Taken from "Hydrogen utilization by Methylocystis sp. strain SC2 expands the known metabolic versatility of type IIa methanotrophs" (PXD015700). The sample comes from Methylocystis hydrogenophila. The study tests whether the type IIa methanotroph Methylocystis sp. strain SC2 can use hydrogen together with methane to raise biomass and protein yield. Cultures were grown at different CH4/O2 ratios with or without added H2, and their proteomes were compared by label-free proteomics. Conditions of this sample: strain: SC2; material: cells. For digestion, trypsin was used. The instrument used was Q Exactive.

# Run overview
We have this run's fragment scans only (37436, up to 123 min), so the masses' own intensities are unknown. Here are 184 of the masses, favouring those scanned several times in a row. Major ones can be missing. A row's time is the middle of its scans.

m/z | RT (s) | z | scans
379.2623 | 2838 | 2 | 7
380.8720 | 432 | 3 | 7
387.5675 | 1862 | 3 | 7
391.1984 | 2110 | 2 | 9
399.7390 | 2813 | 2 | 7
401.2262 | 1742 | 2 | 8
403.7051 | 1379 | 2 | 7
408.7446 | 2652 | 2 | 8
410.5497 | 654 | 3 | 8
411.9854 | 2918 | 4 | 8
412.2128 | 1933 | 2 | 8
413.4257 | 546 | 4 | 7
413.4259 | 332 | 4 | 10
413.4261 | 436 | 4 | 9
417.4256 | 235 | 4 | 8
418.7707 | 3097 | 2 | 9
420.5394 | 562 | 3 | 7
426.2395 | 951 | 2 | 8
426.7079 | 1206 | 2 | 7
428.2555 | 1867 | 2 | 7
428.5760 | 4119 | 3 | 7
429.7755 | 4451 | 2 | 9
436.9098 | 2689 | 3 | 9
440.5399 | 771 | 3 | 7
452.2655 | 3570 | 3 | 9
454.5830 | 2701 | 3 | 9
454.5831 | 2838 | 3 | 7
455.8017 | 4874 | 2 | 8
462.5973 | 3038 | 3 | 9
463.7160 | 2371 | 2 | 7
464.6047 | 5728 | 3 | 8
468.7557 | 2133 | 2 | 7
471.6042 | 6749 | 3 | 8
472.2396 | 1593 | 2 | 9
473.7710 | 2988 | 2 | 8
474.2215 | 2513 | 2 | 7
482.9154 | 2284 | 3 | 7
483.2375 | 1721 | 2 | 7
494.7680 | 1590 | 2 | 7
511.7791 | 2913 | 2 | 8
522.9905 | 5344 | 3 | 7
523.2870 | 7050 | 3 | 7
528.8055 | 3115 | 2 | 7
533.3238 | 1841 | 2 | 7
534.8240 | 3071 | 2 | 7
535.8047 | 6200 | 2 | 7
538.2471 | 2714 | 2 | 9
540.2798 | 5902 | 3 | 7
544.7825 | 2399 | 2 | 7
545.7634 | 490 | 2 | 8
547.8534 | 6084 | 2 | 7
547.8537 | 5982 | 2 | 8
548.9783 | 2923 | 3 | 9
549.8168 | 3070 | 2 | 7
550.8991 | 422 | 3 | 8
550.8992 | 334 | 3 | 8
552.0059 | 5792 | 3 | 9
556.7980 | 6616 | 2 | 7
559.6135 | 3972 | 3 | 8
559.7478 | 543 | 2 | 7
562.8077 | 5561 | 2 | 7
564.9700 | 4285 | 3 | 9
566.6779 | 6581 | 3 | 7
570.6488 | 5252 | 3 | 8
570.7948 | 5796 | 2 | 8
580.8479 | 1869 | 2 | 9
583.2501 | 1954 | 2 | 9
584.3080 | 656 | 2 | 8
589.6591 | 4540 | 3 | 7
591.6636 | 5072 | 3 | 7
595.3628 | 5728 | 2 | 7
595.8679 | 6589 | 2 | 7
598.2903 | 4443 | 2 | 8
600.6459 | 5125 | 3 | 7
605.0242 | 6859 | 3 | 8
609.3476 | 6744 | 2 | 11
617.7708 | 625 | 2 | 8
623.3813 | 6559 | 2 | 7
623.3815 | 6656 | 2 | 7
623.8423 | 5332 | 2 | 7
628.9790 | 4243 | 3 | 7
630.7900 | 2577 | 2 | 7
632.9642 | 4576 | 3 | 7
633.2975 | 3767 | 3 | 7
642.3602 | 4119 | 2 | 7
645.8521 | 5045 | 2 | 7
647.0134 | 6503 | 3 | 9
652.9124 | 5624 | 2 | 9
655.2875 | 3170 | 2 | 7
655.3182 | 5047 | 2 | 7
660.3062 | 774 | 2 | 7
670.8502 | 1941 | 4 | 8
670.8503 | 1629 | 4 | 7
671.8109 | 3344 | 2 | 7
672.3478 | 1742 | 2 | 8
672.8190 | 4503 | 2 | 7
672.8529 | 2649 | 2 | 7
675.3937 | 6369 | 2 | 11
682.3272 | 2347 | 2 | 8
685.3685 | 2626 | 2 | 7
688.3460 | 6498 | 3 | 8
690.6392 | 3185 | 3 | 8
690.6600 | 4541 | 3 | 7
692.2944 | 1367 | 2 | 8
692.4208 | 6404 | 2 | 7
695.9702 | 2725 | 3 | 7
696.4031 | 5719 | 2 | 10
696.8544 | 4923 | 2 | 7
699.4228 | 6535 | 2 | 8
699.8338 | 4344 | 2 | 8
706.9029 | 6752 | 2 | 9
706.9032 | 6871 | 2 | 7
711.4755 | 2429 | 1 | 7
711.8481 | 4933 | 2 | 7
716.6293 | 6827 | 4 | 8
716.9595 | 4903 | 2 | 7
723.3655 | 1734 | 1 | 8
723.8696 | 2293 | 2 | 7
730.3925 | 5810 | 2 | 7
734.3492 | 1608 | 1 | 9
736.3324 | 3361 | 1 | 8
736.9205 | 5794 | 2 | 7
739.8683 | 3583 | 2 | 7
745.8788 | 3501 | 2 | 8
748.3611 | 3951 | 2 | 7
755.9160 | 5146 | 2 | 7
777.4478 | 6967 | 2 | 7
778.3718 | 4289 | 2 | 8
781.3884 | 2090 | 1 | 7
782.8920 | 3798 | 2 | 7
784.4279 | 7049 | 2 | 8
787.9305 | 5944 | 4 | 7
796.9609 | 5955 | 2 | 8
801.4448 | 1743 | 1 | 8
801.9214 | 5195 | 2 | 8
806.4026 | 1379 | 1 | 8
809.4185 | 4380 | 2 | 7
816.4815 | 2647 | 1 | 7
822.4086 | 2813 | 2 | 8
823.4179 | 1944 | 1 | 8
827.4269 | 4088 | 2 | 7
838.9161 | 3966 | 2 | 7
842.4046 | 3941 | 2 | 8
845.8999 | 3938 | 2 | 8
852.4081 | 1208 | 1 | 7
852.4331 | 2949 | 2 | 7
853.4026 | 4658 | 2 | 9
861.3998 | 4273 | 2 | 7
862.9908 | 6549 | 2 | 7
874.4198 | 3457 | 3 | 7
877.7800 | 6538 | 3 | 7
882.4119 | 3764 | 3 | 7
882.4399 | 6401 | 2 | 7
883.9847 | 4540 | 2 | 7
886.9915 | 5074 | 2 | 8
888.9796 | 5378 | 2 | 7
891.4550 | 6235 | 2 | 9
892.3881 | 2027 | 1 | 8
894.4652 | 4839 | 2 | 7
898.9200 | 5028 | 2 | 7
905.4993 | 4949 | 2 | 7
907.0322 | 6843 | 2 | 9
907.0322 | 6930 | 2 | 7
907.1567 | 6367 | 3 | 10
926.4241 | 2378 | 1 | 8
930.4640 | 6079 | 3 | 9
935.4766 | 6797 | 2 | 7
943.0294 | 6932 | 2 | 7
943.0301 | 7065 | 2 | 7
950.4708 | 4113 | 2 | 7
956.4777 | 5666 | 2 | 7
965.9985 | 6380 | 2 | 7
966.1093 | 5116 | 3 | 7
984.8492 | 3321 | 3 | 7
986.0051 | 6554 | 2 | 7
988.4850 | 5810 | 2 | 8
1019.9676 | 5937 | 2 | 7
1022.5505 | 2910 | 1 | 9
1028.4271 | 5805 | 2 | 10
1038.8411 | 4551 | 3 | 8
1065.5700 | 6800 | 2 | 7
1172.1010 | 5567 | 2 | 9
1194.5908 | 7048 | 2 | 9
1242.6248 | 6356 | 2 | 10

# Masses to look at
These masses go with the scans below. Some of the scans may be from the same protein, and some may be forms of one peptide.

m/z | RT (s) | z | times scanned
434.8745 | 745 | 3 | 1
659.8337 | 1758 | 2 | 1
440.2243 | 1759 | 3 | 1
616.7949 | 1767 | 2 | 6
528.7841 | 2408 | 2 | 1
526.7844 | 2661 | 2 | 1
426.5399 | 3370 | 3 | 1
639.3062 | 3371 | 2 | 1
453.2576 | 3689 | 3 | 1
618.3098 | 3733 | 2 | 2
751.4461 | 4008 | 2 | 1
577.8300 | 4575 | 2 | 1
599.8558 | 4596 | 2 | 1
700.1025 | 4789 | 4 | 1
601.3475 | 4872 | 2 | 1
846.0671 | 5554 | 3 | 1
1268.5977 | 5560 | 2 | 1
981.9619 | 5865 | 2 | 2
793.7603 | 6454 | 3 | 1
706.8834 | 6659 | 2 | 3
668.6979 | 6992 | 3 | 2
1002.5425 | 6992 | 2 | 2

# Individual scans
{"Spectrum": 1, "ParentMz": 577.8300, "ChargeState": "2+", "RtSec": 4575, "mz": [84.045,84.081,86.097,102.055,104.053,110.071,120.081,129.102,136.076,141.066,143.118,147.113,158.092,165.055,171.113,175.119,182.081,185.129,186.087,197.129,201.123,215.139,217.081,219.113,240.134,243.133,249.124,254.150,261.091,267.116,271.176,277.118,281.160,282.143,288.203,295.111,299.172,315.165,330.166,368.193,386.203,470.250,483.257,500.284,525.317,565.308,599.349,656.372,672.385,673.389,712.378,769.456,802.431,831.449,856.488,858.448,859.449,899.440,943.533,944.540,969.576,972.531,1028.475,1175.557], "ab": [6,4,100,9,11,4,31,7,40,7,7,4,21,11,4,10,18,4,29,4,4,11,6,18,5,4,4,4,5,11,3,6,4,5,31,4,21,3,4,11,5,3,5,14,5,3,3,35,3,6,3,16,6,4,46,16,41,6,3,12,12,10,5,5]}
Possible identities: {"NALSLGVPDLR": 0.99}
From: Precorrin-6y C5,15-methyltransferase (Decarboxylating) subunit CbiE (cbiE, A0A3G8M1H0, Methylocystis rosea)
Explained peaks: {"175.119": "y1", "288.203": "y2", "500.284": "y4", "599.349": "y5", "656.372": "y6", "769.456": "y7", "856.488": "y8", "969.576": "y9", "186.087": "b2", "299.172": "b3", "386.203": "b4", "483.257": "y4-NH3", "281.160": "b3-H2O", "282.143": "b3-NH3", "368.193": "b4-H2O", "158.092": "a2", "271.176": "a3", "143.118": "int LG-CO", "171.113": "int LG", "185.129": "int AL", "197.129": "int VP", "201.123": "int LS", "254.150": "int GVP", "86.097": "imm(L/I)"}

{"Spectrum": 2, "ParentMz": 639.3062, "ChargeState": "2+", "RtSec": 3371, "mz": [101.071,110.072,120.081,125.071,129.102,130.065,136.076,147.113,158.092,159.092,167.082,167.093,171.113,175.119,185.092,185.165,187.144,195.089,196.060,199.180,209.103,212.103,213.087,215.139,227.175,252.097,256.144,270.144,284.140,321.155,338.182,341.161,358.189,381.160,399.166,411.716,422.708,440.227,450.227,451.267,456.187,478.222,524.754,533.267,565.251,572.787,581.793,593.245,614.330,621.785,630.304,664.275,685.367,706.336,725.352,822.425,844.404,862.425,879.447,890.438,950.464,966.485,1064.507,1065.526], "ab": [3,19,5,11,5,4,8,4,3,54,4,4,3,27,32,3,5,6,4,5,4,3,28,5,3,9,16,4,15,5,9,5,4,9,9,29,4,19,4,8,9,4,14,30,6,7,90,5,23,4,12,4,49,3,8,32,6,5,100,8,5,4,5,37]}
Possible identities: {"DPWGHAYLYR": 0.99}
From: Type II secretion system core protein G (LMG27198_31880, A0A9W6GW59, Methylocystis echinoides)
Explained peaks: {"175.119": "y1", "338.182": "y2", "451.267": "y3", "614.330": "y4", "685.367": "y5", "822.425": "y6", "411.716": "y6(2+)", "879.447": "y7", "440.227": "y7(2+)", "1065.526": "y8", "533.267": "y8(2+)", "581.793": "y9(2+)", "213.087": "b2", "399.166": "b3", "456.187": "b4", "593.245": "b5", "158.092": "y1-NH3", "321.155": "y2-NH3", "862.425": "y7-NH3", "524.754": "y8-NH3(2+)", "381.160": "b3-H2O", "185.092": "a2", "565.251": "a5", "630.304": "precursor-H2O(2+)", "167.093": "int GH-CO", "195.089": "int GH", "209.103": "int HA", "256.144": "int PW-CO", "284.140": "int PW", "341.161": "int PWG", "478.222": "int PWGH", "110.072": "imm(H)", "136.076": "imm(Y)", "159.092": "imm(W)"}

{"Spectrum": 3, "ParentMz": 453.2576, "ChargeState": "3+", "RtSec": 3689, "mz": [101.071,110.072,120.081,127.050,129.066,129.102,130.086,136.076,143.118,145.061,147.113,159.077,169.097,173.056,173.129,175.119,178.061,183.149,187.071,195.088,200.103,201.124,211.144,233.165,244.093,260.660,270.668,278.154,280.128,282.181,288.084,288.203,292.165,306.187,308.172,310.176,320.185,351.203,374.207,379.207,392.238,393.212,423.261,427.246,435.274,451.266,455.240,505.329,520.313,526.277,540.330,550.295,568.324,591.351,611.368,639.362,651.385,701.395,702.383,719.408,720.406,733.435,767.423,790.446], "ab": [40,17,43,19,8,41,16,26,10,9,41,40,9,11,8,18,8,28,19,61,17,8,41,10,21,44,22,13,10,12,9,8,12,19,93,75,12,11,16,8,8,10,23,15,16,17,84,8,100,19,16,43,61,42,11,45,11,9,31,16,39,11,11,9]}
Possible identities: {"GHIFIAQAPLYK": 0.99}
From: DNA gyrase subunit B (gyrB, A0ABX6EFU8, Methylocystis rosea)
Explained peaks: {"147.113": "y1", "310.176": "y2", "423.261": "y3", "520.313": "y4", "260.660": "y4(2+)", "591.351": "y5", "719.408": "y6", "790.446": "y7", "195.088": "b2", "308.172": "b3", "455.240": "b4", "568.324": "b5", "639.362": "b6", "320.185": "b6(2+)", "767.423": "b7", "129.102": "y1-H2O", "130.086": "y1-NH3", "292.165": "y2-H2O", "702.383": "y6-NH3", "427.246": "a4", "540.330": "a5", "611.368": "a6", "169.097": "int AP", "183.149": "int PL-CO", "200.103": "int AQ", "211.144": "int PL", "282.181": "int APL", "374.207": "int PLY", "101.071": "imm(Q)", "110.072": "imm(H)", "120.081": "imm(F)", "136.076": "imm(Y)"}

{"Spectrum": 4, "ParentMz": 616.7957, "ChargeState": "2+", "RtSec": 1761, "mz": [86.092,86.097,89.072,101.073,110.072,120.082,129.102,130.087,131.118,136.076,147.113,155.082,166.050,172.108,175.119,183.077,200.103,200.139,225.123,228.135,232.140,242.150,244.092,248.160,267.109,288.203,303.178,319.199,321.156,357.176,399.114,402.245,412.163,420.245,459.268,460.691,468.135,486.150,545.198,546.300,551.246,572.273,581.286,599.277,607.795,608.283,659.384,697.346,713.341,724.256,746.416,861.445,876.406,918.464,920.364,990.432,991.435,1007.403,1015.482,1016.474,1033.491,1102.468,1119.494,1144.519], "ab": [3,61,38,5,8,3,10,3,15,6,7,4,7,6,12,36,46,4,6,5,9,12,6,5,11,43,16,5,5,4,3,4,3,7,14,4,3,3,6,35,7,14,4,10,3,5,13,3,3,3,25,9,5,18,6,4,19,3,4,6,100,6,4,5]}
Possible identities: {"AQDGDSLSGVAGR": 0.99}
From: ATP synthase subunit delta (atpH, A0ABX6ELT2, Methylocystis rosea)
Explained peaks: {"175.119": "y1", "232.140": "y2", "303.178": "y3", "402.245": "y4", "459.268": "y5", "546.300": "y6", "659.384": "y7", "746.416": "y8", "861.445": "y9", "918.464": "y10", "1033.491": "y11", "200.103": "b2", "1015.482": "y11-H2O", "1016.474": "y11-NH3", "1144.519": "y12-NH3", "572.273": "y12-H2O(2+)", "183.077": "b2-NH3", "172.108": "a2", "607.795": "precursor-H2O(2+)", "608.283": "precursor-NH3(2+)", "228.135": "int GVA", "244.092": "int QD", "86.097": "imm(L/I)", "101.073": "imm(Q)"}

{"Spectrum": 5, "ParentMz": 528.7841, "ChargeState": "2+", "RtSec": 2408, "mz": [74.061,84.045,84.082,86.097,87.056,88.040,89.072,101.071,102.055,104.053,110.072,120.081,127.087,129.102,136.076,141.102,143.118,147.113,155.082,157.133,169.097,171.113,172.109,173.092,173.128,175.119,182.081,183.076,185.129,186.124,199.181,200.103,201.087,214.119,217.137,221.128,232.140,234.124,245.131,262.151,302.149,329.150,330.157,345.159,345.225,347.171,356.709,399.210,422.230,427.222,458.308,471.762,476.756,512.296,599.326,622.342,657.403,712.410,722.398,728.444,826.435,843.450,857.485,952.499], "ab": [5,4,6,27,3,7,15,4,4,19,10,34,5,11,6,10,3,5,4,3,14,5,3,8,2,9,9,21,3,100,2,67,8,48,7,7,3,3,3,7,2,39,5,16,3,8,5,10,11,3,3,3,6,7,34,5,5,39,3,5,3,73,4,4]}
Possible identities: {"NVMLSLHSR": 0.99}
From: DNA gyrase subunit B (gyrB, A0ABX6EFU8, Methylocystis rosea)
Explained peaks: {"175.119": "y1", "262.151": "y2", "399.210": "y3", "512.296": "y4", "599.326": "y5", "712.410": "y6", "356.709": "y6(2+)", "843.450": "y7", "422.230": "y7(2+)", "471.762": "y8(2+)", "214.119": "b2", "345.159": "b3", "87.056": "a1", "186.124": "a2", "217.137": "int ML-CO", "245.131": "int ML", "86.097": "imm(L/I)", "104.053": "imm(M)", "110.072": "imm(H)"}
Probably mixed in: AEEAQALIGR (2+, m/z 529.29): b2 201.087, y2 232.140, y3 345.225, y4 458.308, y6 657.403, y7 728.444, b8 826.435, y8 857.485

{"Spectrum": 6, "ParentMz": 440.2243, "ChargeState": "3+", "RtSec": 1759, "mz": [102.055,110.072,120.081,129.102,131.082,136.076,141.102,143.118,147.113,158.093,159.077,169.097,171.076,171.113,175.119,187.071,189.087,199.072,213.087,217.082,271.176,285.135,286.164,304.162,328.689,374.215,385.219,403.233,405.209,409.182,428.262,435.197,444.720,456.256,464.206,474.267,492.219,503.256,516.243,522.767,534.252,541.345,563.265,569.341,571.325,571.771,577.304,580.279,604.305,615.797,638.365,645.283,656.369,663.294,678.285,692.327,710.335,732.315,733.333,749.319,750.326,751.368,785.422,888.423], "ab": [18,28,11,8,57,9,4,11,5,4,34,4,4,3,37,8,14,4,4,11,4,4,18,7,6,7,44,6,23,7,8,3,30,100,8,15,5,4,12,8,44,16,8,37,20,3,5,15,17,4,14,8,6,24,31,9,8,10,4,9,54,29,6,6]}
Possible identities: {"RLDAISEETER": 0.99}
From: DNA gyrase subunit B (gyrB, A0ABX6EFU8, Methylocystis rosea)
Explained peaks: {"175.119": "y1", "304.162": "y2", "405.209": "y3", "534.252": "y4", "663.294": "y5", "750.326": "y6", "385.219": "b3", "456.256": "b4", "569.341": "b5", "656.369": "b6", "328.689": "b6(2+)", "785.422": "b7", "158.093": "y1-NH3", "516.243": "y4-H2O", "645.283": "y5-H2O", "732.315": "y6-H2O", "638.365": "b6-H2O", "428.262": "a4", "541.345": "a5", "159.077": "int DA-CO", "187.071": "int DA", "189.087": "int SE-CO", "199.072": "int SE-H2O", "217.082": "int SE", "102.055": "imm(E)"}

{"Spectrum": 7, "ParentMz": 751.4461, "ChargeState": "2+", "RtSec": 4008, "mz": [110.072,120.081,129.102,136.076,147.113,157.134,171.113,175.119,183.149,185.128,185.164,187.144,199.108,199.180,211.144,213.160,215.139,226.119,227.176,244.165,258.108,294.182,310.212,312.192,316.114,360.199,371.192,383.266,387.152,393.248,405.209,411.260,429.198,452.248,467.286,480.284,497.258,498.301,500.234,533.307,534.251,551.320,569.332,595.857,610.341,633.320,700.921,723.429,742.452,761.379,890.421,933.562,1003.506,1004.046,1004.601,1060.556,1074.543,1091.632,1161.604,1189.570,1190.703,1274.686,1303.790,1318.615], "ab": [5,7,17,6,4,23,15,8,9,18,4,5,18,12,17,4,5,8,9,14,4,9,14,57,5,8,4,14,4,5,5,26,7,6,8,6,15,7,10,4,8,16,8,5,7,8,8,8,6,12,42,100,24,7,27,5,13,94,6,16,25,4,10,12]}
Possible identities: {"TPLVSAPILIHGQR": 0.99}
From: DNA gyrase subunit B (gyrB, A0ABX6EFU8, Methylocystis rosea)
Explained peaks: {"175.119": "y1", "360.199": "y3", "497.258": "y4", "610.341": "y5", "723.429": "y6", "933.562": "y8", "467.286": "y8(2+)", "1004.601": "y9", "1091.632": "y10", "1190.703": "y11", "595.857": "y11(2+)", "1303.790": "y12", "700.921": "y13(2+)", "199.108": "b2", "312.192": "b3", "411.260": "b4", "569.332": "b6", "294.182": "b3-H2O", "393.248": "b4-H2O", "480.284": "b5-H2O", "551.320": "b6-H2O", "171.113": "a2", "383.266": "a4", "183.149": "int PL-CO", "185.164": "int LV-CO", "199.180": "int IL-CO", "211.144": "int PL", "213.160": "int LV", "227.176": "int IL", "310.212": "int PLV", "110.072": "imm(H)"}

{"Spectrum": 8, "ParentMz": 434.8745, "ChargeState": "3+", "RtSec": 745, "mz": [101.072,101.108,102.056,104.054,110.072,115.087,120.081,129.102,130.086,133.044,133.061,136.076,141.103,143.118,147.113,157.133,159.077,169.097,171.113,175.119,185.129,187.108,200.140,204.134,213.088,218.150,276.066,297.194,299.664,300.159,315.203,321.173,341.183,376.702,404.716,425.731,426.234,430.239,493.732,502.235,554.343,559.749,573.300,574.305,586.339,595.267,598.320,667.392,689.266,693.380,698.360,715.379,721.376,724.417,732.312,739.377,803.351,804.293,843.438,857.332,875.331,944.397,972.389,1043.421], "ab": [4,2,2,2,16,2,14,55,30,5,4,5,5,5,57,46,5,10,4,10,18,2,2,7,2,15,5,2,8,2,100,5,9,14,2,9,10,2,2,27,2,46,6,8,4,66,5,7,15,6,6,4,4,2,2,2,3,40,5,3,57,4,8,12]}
Possible identities: {"LADC[Carbamidomethyl]QERDPAK": 0.99}
From: DNA gyrase subunit B (gyrB, A0ABX6EFU8, Methylocystis rosea)
Explained peaks: {"147.113": "y1", "218.150": "y2", "315.203": "y3", "715.379": "y6", "843.438": "y7", "502.235": "y8(2+)", "559.749": "y9(2+)", "595.267": "y10(2+)", "185.129": "b2", "300.159": "b3", "129.102": "y1-H2O", "130.086": "y1-NH3", "200.140": "y2-H2O", "297.194": "y3-H2O", "157.133": "a2", "141.103": "int PA-CO", "169.097": "int PA", "213.088": "int DP", "276.066": "int DC[Carbamidomethyl]", "101.072": "imm(Q)", "101.108": "imm(K)", "102.056": "imm(E)", "133.044": "imm(C(cam))"}

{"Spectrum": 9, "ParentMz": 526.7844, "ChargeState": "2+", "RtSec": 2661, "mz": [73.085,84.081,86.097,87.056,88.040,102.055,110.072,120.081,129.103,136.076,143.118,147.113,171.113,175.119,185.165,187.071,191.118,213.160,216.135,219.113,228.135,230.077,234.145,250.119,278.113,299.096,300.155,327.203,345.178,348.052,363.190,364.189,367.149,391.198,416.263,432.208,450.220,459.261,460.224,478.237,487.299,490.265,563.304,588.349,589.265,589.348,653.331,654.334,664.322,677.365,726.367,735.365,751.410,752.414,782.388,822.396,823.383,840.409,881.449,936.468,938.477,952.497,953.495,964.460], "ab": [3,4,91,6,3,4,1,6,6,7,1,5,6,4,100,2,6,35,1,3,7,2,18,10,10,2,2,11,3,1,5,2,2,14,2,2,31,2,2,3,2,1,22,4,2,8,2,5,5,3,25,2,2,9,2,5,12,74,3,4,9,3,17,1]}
Possible identities: {"VLNYLSESK": 0.99}
From: Type II secretion system core protein G (LMG27198_31880, A0A9W6GW59, Methylocystis echinoides)
Explained peaks: {"147.113": "y1", "234.145": "y2", "363.190": "y3", "450.220": "y4", "563.304": "y5", "726.367": "y6", "840.409": "y7", "953.495": "y8", "213.160": "b2", "327.203": "b3", "490.265": "b4", "129.103": "y1-H2O", "216.135": "y2-H2O", "345.178": "y3-H2O", "432.208": "y4-H2O", "822.396": "y7-H2O", "823.383": "y7-NH3", "936.468": "y8-NH3", "185.165": "a2", "228.135": "int LN", "250.119": "int NY-CO", "278.113": "int NY", "364.189": "int YLS", "391.198": "int LNY", "84.081": "imm(K-NH3)", "86.097": "imm(L/I)", "87.056": "imm(N)", "102.055": "imm(E)", "136.076": "imm(Y)"}
Probably mixed in: LGEYTAAGLR (2+, m/z 525.78): b2 171.113, y1 175.119, b3 300.155, y4 416.263, y5 487.299, y6 588.349, y7 751.410

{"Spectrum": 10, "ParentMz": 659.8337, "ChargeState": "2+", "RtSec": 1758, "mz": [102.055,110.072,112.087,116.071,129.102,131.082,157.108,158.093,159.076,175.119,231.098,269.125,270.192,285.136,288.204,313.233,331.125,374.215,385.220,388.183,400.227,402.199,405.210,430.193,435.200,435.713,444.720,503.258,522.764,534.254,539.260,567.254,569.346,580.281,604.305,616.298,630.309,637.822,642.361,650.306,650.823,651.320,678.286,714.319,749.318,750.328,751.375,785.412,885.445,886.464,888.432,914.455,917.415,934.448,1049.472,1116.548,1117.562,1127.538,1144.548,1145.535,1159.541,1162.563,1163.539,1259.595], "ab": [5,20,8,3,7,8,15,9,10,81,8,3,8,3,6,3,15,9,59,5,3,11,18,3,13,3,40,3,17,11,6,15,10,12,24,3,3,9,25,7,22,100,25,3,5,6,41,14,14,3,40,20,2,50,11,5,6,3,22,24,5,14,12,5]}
The same neutral mass as scan 6, in a different charge state and at about the same time. The peaks in common include scan 6's b3, b5, b7, y1, y3, y4 and y6.
Possible identities: {"RLDAISEETER": 0.99}
From: DNA gyrase subunit B (gyrB, A0ABX6EFU8, Methylocystis rosea)
Explained peaks: {"175.119": "y1", "405.210": "y3", "534.254": "y4", "750.328": "y6", "934.448": "y8", "1049.472": "y9", "1162.563": "y10", "270.192": "b2", "385.220": "b3", "569.346": "b5", "785.412": "b7", "914.455": "b8", "1144.548": "b10", "157.108": "y1-H2O", "158.093": "y1-NH3", "388.183": "y3-NH3", "917.415": "y8-NH3", "1145.535": "y10-NH3", "886.464": "a8", "1116.548": "a10", "650.823": "precursor-H2O(2+)", "651.320": "precursor-NH3(2+)", "231.098": "int ET", "102.055": "imm(E)", "112.087": "imm(R-NH3)"}

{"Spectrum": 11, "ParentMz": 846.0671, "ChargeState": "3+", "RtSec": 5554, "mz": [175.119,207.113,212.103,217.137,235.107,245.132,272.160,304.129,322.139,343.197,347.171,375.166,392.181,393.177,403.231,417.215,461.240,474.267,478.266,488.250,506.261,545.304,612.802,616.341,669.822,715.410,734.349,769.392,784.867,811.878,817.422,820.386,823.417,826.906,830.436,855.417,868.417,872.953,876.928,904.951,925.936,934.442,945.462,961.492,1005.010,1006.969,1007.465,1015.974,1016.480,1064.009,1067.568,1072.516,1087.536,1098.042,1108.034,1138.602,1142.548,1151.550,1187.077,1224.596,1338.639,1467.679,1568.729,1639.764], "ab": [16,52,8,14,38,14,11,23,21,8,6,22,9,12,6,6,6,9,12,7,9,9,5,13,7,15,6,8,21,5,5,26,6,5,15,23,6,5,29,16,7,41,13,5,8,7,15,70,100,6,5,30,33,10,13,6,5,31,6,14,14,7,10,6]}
Possible identities: {"YASALYDLATENHAADDVAAALDR": 0.99}
From: ATP synthase subunit delta (atpH, A0ABX6ELT2, Methylocystis rosea)
Explained peaks: {"175.119": "y1", "403.231": "y3", "474.267": "y4", "545.304": "y5", "616.341": "y6", "715.410": "y7", "830.436": "y8", "945.462": "y9", "1087.536": "y11", "1224.596": "y12", "612.802": "y12(2+)", "1338.639": "y13", "669.822": "y13(2+)", "1467.679": "y14", "734.349": "y14(2+)", "1568.729": "y15", "784.867": "y15(2+)", "1639.764": "y16", "820.386": "y16(2+)", "876.928": "y17(2+)", "934.442": "y18(2+)", "1015.974": "y19(2+)", "1072.516": "y20(2+)", "1108.034": "y21(2+)", "1151.550": "y22(2+)", "1187.077": "y23(2+)", "235.107": "b2", "322.139": "b3", "393.177": "b4", "506.261": "b5", "811.878": "y16-NH3(2+)", "868.417": "y17-NH3(2+)", "925.936": "y18-NH3(2+)", "1006.969": "y19-H2O(2+)", "1007.465": "y19-NH3(2+)", "1064.009": "y20-NH3(2+)", "1142.548": "y22-H2O(2+)", "304.129": "b3-H2O", "375.166": "b4-H2O", "488.250": "b5-H2O", "207.113": "a2", "478.266": "a5", "272.160": "int SAL", "343.197": "int ASAL", "392.181": "int LYD", "1016.480": "y19(2+) 13C"}

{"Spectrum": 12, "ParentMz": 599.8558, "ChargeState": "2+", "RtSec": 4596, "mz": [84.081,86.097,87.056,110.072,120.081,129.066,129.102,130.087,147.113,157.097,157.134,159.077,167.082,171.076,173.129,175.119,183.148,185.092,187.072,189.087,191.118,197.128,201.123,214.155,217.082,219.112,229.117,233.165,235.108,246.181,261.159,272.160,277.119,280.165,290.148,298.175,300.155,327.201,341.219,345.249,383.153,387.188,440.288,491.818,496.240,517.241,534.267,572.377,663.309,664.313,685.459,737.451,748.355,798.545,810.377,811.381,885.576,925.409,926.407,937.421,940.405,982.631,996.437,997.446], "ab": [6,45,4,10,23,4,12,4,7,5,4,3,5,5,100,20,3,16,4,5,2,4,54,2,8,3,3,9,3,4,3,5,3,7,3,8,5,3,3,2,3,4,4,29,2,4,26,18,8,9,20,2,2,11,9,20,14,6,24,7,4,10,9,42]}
Possible identities: {"TDPSIIGGIVVK": 0.99}
From: a variant or close relative of ATP synthase subunit delta (atpH, A0ABX6ELT2, Methylocystis rosea)
Explained peaks: {"147.113": "y1", "246.181": "y2", "345.249": "y3", "572.377": "y6", "685.459": "y7", "798.545": "y8", "885.576": "y9", "982.631": "y10", "491.818": "y10(2+)", "217.082": "b2", "129.102": "y1-H2O", "130.087": "y1-NH3", "383.153": "b4-H2O", "496.240": "b5-H2O", "189.087": "a2", "280.165": "int PSI-H2O", "298.175": "int PSI", "327.201": "int GGIV", "341.219": "int IIGG", "84.081": "imm(K-NH3)", "86.097": "imm(L/I)"}

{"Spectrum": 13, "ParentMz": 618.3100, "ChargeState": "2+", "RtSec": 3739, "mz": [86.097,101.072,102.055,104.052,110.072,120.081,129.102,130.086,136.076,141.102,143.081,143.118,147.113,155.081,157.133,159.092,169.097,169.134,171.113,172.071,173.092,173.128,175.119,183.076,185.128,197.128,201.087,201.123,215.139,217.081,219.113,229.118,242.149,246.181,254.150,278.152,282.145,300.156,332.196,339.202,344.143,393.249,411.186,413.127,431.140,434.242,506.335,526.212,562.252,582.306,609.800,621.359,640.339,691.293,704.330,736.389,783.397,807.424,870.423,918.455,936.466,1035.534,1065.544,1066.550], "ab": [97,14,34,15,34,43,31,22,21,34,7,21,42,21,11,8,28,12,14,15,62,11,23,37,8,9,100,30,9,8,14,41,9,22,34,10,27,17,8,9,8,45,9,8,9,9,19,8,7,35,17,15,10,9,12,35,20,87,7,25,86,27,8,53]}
Possible identities: {"EAVEADDIFVK": 0.99}
From: DNA gyrase subunit B (gyrB, A0ABX6EFU8, Methylocystis rosea)
Explained peaks: {"147.113": "y1", "246.181": "y2", "393.249": "y3", "506.335": "y4", "621.359": "y5", "736.389": "y6", "807.424": "y7", "936.466": "y8", "1035.534": "y9", "201.087": "b2", "300.156": "b3", "129.102": "y1-H2O", "130.086": "y1-NH3", "918.455": "y8-H2O", "183.076": "b2-H2O", "282.145": "b3-H2O", "411.186": "b4-H2O", "102.055": "a1", "173.092": "a2", "609.800": "precursor-NH3(2+)", "143.118": "int AV-CO", "171.113": "int AV", "201.123": "int VE-CO", "229.118": "int VE", "344.143": "int DDI", "431.140": "int EADD", "86.097": "imm(L/I)", "120.081": "imm(F)"}

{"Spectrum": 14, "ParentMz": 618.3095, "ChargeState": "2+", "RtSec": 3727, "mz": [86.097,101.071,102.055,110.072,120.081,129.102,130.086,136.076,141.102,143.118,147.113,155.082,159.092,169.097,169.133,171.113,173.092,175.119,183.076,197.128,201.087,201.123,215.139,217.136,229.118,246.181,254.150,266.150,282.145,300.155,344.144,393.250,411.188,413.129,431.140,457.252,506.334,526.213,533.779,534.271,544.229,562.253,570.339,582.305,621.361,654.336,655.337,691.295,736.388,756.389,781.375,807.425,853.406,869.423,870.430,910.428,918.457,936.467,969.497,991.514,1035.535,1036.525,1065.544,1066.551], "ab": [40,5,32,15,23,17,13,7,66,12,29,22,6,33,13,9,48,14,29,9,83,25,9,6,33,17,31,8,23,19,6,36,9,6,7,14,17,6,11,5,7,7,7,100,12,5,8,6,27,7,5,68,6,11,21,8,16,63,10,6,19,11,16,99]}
The same precursor as scan 13 and at about the same time. Shared peaks include scan 13's y2, y3, y4, y5, y6, y7, y8 and y9.
Possible identities: {"EAVEADDIFVK": 0.99}
From: DNA gyrase subunit B (gyrB, A0ABX6EFU8, Methylocystis rosea)
Explained peaks: {"147.113": "y1", "246.181": "y2", "393.250": "y3", "506.334": "y4", "621.361": "y5", "736.388": "y6", "807.425": "y7", "936.467": "y8", "1035.535": "y9", "201.087": "b2", "300.155": "b3", "129.102": "y1-H2O", "130.086": "y1-NH3", "918.457": "y8-H2O", "183.076": "b2-H2O", "282.145": "b3-H2O", "411.188": "b4-H2O", "102.055": "a1", "173.092": "a2", "143.118": "int AV-CO", "171.113": "int AV", "201.123": "int VE-CO", "229.118": "int VE", "344.144": "int DDI", "431.140": "int EADD", "86.097": "imm(L/I)", "120.081": "imm(F)"}
Probably mixed in: APPVNTGFAGFR (2+, m/z 617.32): b2 169.097, y1 175.119, b3 266.150, y6 654.336, y8 869.423, y10 1065.544

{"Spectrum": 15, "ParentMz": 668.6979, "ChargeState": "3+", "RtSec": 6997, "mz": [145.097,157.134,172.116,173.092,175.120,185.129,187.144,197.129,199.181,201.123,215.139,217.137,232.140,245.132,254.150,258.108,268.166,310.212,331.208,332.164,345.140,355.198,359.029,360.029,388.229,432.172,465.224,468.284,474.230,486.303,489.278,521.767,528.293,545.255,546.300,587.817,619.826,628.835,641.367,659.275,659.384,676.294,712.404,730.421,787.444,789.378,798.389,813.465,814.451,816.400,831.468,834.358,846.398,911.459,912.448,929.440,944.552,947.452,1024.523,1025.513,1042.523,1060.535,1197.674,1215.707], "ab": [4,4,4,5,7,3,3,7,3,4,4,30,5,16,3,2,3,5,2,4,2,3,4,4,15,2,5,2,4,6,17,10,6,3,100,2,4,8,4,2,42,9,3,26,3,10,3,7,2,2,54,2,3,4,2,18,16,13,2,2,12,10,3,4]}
Possible identities: {"MLSSEQIGTLITALGTGVGR": 0.99}
From: a variant or close relative of DNA gyrase subunit B (gyrB, A0ABX6EFU8, Methylocystis rosea)
Explained peaks: {"175.120": "y1", "232.140": "y2", "331.208": "y3", "388.229": "y4", "489.278": "y5", "546.300": "y6", "659.384": "y7", "730.421": "y8", "831.468": "y9", "944.552": "y10", "1215.707": "y13", "245.132": "b2", "332.164": "b3", "676.294": "b6", "789.378": "b7", "846.398": "b8", "947.452": "b9", "1060.535": "b10", "528.293": "y6-H2O", "641.367": "y7-H2O", "712.404": "y8-H2O", "813.465": "y9-H2O", "659.275": "b6-NH3", "929.440": "b9-H2O", "1042.523": "b10-H2O", "217.137": "a2", "145.097": "int TA-CO", "157.134": "int AL-CO", "173.092": "int TA", "185.129": "int AL", "187.144": "int TL-CO", "197.129": "int TL-H2O", "201.123": "int LS", "215.139": "int TL", "258.108": "int EQ", "345.140": "int SEQ", "432.172": "int SSEQ"}

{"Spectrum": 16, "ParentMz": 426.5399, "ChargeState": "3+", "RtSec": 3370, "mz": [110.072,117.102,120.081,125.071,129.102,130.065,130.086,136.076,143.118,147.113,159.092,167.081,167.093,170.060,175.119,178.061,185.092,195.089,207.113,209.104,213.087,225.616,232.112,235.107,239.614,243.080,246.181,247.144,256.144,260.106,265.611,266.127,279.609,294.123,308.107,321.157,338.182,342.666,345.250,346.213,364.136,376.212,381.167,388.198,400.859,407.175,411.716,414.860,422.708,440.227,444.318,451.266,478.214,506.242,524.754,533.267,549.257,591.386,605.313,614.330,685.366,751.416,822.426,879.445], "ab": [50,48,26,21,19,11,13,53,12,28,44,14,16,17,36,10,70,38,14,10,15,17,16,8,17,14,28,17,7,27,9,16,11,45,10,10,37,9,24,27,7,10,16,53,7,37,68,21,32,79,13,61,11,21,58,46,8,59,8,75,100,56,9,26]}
Same neutral mass as scan 2, in a different charge state and at about the same time. Recurring here: that scan's y3, y4, y5, y6, y6(2+), y7, y7(2+) and y8(2+).
Possible identities: {"DPWGHAYLYR": 0.99}
From: Type II secretion system core protein G (LMG27198_31880, A0A9W6GW59, Methylocystis echinoides)
Explained peaks: {"175.119": "y1", "338.182": "y2", "451.266": "y3", "614.330": "y4", "685.366": "y5", "822.426": "y6", "411.716": "y6(2+)", "879.445": "y7", "440.227": "y7(2+)", "533.267": "y8(2+)", "388.198": "y9(3+)", "213.087": "b2", "321.157": "y2-NH3", "524.754": "y8-NH3(2+)", "185.092": "a2", "167.093": "int GH-CO", "195.089": "int GH", "207.113": "int AY-CO", "209.104": "int HA", "235.107": "int AY", "266.127": "int GHA", "381.167": "int WGH", "549.257": "int PWGHA", "110.072": "imm(H)", "136.076": "imm(Y)", "159.092": "imm(W)"}

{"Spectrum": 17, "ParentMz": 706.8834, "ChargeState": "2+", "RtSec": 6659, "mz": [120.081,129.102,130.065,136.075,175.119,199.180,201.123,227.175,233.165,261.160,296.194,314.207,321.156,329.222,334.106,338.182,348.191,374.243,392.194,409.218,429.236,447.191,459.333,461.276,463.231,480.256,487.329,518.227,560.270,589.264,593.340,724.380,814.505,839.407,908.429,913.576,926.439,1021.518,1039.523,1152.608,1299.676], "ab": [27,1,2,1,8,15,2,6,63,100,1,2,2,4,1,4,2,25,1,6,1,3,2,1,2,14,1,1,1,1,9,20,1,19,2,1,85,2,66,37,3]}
Possible identities: no peptide assigned

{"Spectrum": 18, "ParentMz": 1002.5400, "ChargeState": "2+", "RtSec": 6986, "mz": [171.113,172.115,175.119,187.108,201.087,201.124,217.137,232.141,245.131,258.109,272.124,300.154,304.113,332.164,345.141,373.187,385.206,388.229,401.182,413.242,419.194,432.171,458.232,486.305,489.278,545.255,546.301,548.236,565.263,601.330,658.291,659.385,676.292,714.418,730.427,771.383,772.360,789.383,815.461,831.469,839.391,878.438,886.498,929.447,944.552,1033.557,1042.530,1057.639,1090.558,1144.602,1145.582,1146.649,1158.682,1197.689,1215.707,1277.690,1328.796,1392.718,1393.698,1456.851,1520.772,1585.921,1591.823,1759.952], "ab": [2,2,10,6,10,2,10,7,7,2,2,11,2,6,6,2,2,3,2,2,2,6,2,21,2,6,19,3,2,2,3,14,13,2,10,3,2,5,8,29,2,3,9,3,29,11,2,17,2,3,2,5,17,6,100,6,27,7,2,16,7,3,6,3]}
The same neutral mass as scan 15, in a different charge state and at about the same time. Shared peaks include that scan's y4, y5, y6, y7, y8, y9, y10 and y13.
Possible identities: {"MLSSEQIGTLITALGTGVGR": 0.99}
From: a variant or close relative of DNA gyrase subunit B (gyrB, A0ABX6EFU8, Methylocystis rosea)
Explained peaks: {"175.119": "y1", "232.141": "y2", "388.229": "y4", "489.278": "y5", "546.301": "y6", "659.385": "y7", "730.427": "y8", "831.469": "y9", "944.552": "y10", "1057.639": "y11", "1158.682": "y12", "1215.707": "y13", "1328.796": "y14", "1456.851": "y15", "1759.952": "y18", "245.131": "b2", "332.164": "b3", "419.194": "b4", "548.236": "b5", "676.292": "b6", "789.383": "b7", "1197.689": "y13-H2O", "401.182": "b4-H2O", "658.291": "b6-H2O", "772.360": "b7-NH3", "929.447": "b9-H2O", "1042.530": "b10-H2O", "217.137": "a2", "171.113": "int IG", "201.124": "int LS", "258.109": "int EQ", "304.113": "int SSE", "345.141": "int SEQ", "432.171": "int SSEQ"}

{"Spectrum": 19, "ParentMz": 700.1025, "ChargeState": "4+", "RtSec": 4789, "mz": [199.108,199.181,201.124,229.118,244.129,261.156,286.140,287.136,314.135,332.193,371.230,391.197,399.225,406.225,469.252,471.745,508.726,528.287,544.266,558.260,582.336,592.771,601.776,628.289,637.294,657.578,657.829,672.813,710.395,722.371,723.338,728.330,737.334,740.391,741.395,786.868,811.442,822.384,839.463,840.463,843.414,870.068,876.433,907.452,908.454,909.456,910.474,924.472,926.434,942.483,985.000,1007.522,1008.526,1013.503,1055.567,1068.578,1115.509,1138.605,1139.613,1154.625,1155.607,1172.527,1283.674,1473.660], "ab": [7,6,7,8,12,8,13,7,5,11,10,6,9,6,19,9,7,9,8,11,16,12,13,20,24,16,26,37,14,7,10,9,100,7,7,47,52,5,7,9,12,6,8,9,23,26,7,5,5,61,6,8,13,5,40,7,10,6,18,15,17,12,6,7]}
Possible identities: {"GIPTDIHHEEGVSAAEVIMTQLHAGGK": 0.90}
From: DNA gyrase subunit B (gyrB, A0ABX6EFU8, Methylocystis rosea)
Explained peaks: {"261.156": "y3", "332.193": "y4", "469.252": "y5", "582.336": "y6", "710.395": "y7", "811.442": "y8", "406.225": "y8(2+)", "942.483": "y9", "471.745": "y9(2+)", "1055.567": "y10", "528.287": "y10(2+)", "1154.625": "y11", "1283.674": "y12", "876.433": "y25(3+)", "657.578": "y25(4+)", "822.384": "b16(2+)", "244.129": "y3-NH3", "924.472": "y9-H2O", "286.140": "int EGV", "314.135": "int PTD", "657.829": "y25(4+) 13C"}

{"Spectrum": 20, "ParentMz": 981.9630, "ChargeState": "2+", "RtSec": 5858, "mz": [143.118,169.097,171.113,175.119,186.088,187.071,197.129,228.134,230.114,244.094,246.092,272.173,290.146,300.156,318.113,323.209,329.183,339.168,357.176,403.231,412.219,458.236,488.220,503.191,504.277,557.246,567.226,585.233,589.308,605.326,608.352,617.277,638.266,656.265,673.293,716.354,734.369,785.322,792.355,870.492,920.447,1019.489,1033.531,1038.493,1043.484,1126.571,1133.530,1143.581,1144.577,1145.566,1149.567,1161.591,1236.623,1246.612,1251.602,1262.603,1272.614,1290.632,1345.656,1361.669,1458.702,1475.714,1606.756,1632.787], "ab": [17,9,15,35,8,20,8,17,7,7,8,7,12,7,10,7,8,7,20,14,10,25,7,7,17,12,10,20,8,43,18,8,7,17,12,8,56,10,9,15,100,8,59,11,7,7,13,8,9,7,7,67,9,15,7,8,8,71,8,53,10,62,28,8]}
Possible identities: {"GLGEMNAEQLWETTLDR": 0.99}
From: DNA gyrase subunit B (gyrB, A0ABX6EFU8, Methylocystis rosea)
Explained peaks: {"175.119": "y1", "290.146": "y2", "403.231": "y3", "504.277": "y4", "605.326": "y5", "734.369": "y6", "920.447": "y7", "1033.531": "y8", "1161.591": "y9", "1290.632": "y10", "1361.669": "y11", "1475.714": "y12", "1606.756": "y13", "171.113": "b2", "228.134": "b3", "357.176": "b4", "488.220": "b5", "673.293": "b7", "1043.484": "b10", "716.354": "y6-H2O", "1143.581": "y9-H2O", "1272.614": "y10-H2O", "339.168": "b4-H2O", "585.233": "b6-NH3", "656.265": "b7-NH3", "143.118": "a2", "329.183": "a4", "186.088": "int NA", "187.071": "int GE", "246.092": "int MN", "300.156": "int LGE", "318.113": "int GEM", "1144.577": "y9-H2O 13C"}

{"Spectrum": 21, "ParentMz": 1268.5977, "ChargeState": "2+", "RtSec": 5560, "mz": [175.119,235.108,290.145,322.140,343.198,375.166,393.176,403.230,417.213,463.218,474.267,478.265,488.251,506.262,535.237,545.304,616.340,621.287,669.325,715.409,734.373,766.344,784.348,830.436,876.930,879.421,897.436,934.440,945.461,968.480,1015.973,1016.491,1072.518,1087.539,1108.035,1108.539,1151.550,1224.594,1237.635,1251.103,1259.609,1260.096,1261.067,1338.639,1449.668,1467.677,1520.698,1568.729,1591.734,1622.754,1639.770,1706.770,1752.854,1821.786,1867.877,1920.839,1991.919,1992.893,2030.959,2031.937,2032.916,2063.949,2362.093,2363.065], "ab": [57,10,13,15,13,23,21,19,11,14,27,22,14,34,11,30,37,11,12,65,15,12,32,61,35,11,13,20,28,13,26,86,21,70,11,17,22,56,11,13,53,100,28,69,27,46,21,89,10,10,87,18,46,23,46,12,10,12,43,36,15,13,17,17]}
Same neutral mass as scan 11, in a different charge state and at about the same time. Recurring here: that scan's y15, y16, y17(2+), y18(2+), y19(2+), y20(2+), y21(2+) and y22(2+).
Possible identities: {"YASALYDLATENHAADDVAAALDR": 0.99}
From: ATP synthase subunit delta (atpH, A0ABX6ELT2, Methylocystis rosea)
Explained peaks: {"175.119": "y1", "290.145": "y2", "403.230": "y3", "474.267": "y4", "545.304": "y5", "616.340": "y6", "715.409": "y7", "830.436": "y8", "945.461": "y9", "1016.491": "y10", "1087.539": "y11", "1224.594": "y12", "1338.639": "y13", "1467.677": "y14", "1568.729": "y15", "1639.770": "y16", "1752.854": "y17", "876.930": "y17(2+)", "1867.877": "y18", "934.440": "y18(2+)", "2030.959": "y19", "1015.973": "y19(2+)", "1072.518": "y20(2+)", "1108.035": "y21(2+)", "1151.550": "y22(2+)", "235.108": "b2", "322.140": "b3", "393.176": "b4", "506.262": "b5", "669.325": "b6", "784.348": "b7", "897.436": "b8", "968.480": "b9", "1449.668": "b13", "1520.698": "b14", "1591.734": "b15", "1706.770": "b16", "1821.786": "b17", "1920.839": "b18", "1991.919": "b19", "2362.093": "b23", "1622.754": "y16-NH3", "375.166": "b4-H2O", "488.251": "b5-H2O", "766.344": "b7-H2O", "879.421": "b8-H2O", "478.265": "a5", "1259.609": "precursor-H2O(2+)", "1260.096": "precursor-NH3(2+)", "343.198": "int ASAL", "463.218": "int ALYD", "1108.539": "y21(2+) 13C"}

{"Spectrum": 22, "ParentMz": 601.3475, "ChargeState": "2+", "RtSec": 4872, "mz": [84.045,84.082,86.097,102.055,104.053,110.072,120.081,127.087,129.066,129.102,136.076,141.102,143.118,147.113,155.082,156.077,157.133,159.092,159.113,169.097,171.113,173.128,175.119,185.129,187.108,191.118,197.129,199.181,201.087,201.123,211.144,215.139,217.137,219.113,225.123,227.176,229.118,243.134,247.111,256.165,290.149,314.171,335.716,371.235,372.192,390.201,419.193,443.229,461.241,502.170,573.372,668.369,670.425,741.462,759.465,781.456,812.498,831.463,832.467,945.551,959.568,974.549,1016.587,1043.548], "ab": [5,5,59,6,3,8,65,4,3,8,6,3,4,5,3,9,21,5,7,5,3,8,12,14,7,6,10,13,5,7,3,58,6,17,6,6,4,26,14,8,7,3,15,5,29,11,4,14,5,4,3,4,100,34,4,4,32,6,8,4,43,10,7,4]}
Possible identities: {"EIFAAPATLIR": 0.99}
From: DNA gyrase subunit B (gyrB, A0ABX6EFU8, Methylocystis rosea)
Explained peaks: {"175.119": "y1", "573.372": "y5", "670.425": "y6", "335.716": "y6(2+)", "741.462": "y7", "371.235": "y7(2+)", "812.498": "y8", "959.568": "y9", "243.134": "b2", "390.201": "b3", "461.241": "b4", "225.123": "b2-H2O", "372.192": "b3-H2O", "443.229": "b4-H2O", "102.055": "a1", "215.139": "a2", "141.102": "int AP-CO", "169.097": "int AP", "191.118": "int FA-CO", "199.181": "int LI-CO", "219.113": "int FA", "227.176": "int LI", "290.149": "int FAA", "84.045": "imm(E-H2O)", "86.097": "imm(L/I)", "120.081": "imm(F)"}

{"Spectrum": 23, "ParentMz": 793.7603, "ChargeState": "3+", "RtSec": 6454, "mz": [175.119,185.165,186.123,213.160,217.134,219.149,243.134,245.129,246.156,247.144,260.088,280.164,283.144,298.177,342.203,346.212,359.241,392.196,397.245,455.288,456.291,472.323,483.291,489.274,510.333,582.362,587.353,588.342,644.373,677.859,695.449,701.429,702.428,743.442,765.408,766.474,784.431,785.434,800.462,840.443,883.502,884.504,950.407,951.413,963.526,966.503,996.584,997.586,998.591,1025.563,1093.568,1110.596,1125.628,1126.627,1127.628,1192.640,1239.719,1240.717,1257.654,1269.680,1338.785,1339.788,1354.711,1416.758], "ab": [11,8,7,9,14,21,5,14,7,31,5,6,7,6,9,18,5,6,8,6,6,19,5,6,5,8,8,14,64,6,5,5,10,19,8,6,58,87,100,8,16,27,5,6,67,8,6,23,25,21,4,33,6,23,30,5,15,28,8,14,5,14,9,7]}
Possible identities: {"GKPTVVLASGDPFFYGVGDLIAR": 0.99}
From: Precorrin-6y C5,15-methyltransferase (Decarboxylating) subunit CbiE (cbiE, A0A3G8M1H0, Methylocystis rosea)
Explained peaks: {"175.119": "y1", "246.156": "y2", "359.241": "y3", "472.323": "y4", "587.353": "y5", "644.373": "y6", "743.442": "y7", "800.462": "y8", "963.526": "y9", "1110.596": "y10", "1257.654": "y11", "1354.711": "y12", "677.859": "y12(2+)", "186.123": "b2", "483.291": "b5", "582.362": "b6", "695.449": "b7", "766.474": "b8", "1025.563": "b11", "1269.680": "b13", "1416.758": "b14", "1093.568": "y10-NH3", "185.165": "int VL-CO", "213.160": "int VL", "217.134": "int PF-CO", "245.129": "int PF", "260.088": "int SGD", "280.164": "int PTV-H2O", "298.177": "int PTV", "342.203": "int DLI", "392.196": "int PFF", "397.245": "int PTVV", "510.333": "int PTVVL"}
Probably mixed in: FVVLELVPQELAAR (2+, m/z 792.46): b2 247.144, b3 346.212, b5 588.342, y7 784.431, y8 883.502, y9 996.584, y10 1125.628

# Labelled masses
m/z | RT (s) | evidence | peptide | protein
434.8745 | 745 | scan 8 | LADC[Carbamidomethyl]QERDPAK | gyrB
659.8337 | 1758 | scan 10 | RLDAISEETER | gyrB
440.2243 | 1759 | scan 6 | RLDAISEETER | gyrB
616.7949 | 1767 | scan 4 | AQDGDSLSGVAGR | atpH
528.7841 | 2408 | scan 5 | NVMLSLHSR | gyrB
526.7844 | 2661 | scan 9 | VLNYLSESK | Type II secretion system core protein G (A0A9W6GW59)
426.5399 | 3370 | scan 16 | DPWGHAYLYR | Type II secretion system core protein G (A0A9W6GW59)
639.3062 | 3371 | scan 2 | DPWGHAYLYR | Type II secretion system core protein G (A0A9W6GW59)
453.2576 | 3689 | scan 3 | GHIFIAQAPLYK | gyrB
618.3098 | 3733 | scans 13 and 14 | EAVEADDIFVK | gyrB
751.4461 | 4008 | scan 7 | TPLVSAPILIHGQR | gyrB
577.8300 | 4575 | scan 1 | NALSLGVPDLR | cbiE
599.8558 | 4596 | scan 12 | TDPSIIGGIVVK | a variant or close relative of atpH
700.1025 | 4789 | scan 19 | GIPTDIHHEEGVSAAEVIMTQLHAGGK | gyrB
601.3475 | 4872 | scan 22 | EIFAAPATLIR | gyrB
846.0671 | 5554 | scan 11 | YASALYDLATENHAADDVAAALDR | atpH
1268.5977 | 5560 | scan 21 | YASALYDLATENHAADDVAAALDR | atpH
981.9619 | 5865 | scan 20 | GLGEMNAEQLWETTLDR | gyrB
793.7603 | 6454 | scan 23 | GKPTVVLASGDPFFYGVGDLIAR | cbiE
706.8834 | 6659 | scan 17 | no label | -
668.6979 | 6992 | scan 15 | MLSSEQIGTLITALGTGVGR | a variant or close relative of gyrB
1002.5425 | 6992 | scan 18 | MLSSEQIGTLITALGTGVGR | a variant or close relative of gyrB

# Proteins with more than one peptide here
- Scans 1 and 23: 2 peptides of Precorrin-6y C5,15-methyltransferase (Decarboxylating) subunit CbiE (cbiE, A0A3G8M1H0, Methylocystis rosea). These scans cover residues 68-90 and 292-302 of its 400 residues.
- Scans 2, 9 and 16: 2 peptides of Type II secretion system core protein G (LMG27198_31880, A0A9W6GW59, Methylocystis echinoides). These scans cover residues 53-61 and 119-128 of its 160 residues.
- Scans 3, 5, 6, 7, 8, 10, 13, 14, 15, 18, 19, 20 and 22: 10 peptides of DNA gyrase subunit B (gyrB, A0ABX6EFU8, Methylocystis rosea) or of its close relatives.
- Scans 4, 11, 12 and 21: 3 peptides of ATP synthase subunit delta (atpH, A0ABX6ELT2, Methylocystis rosea) or of its close relatives.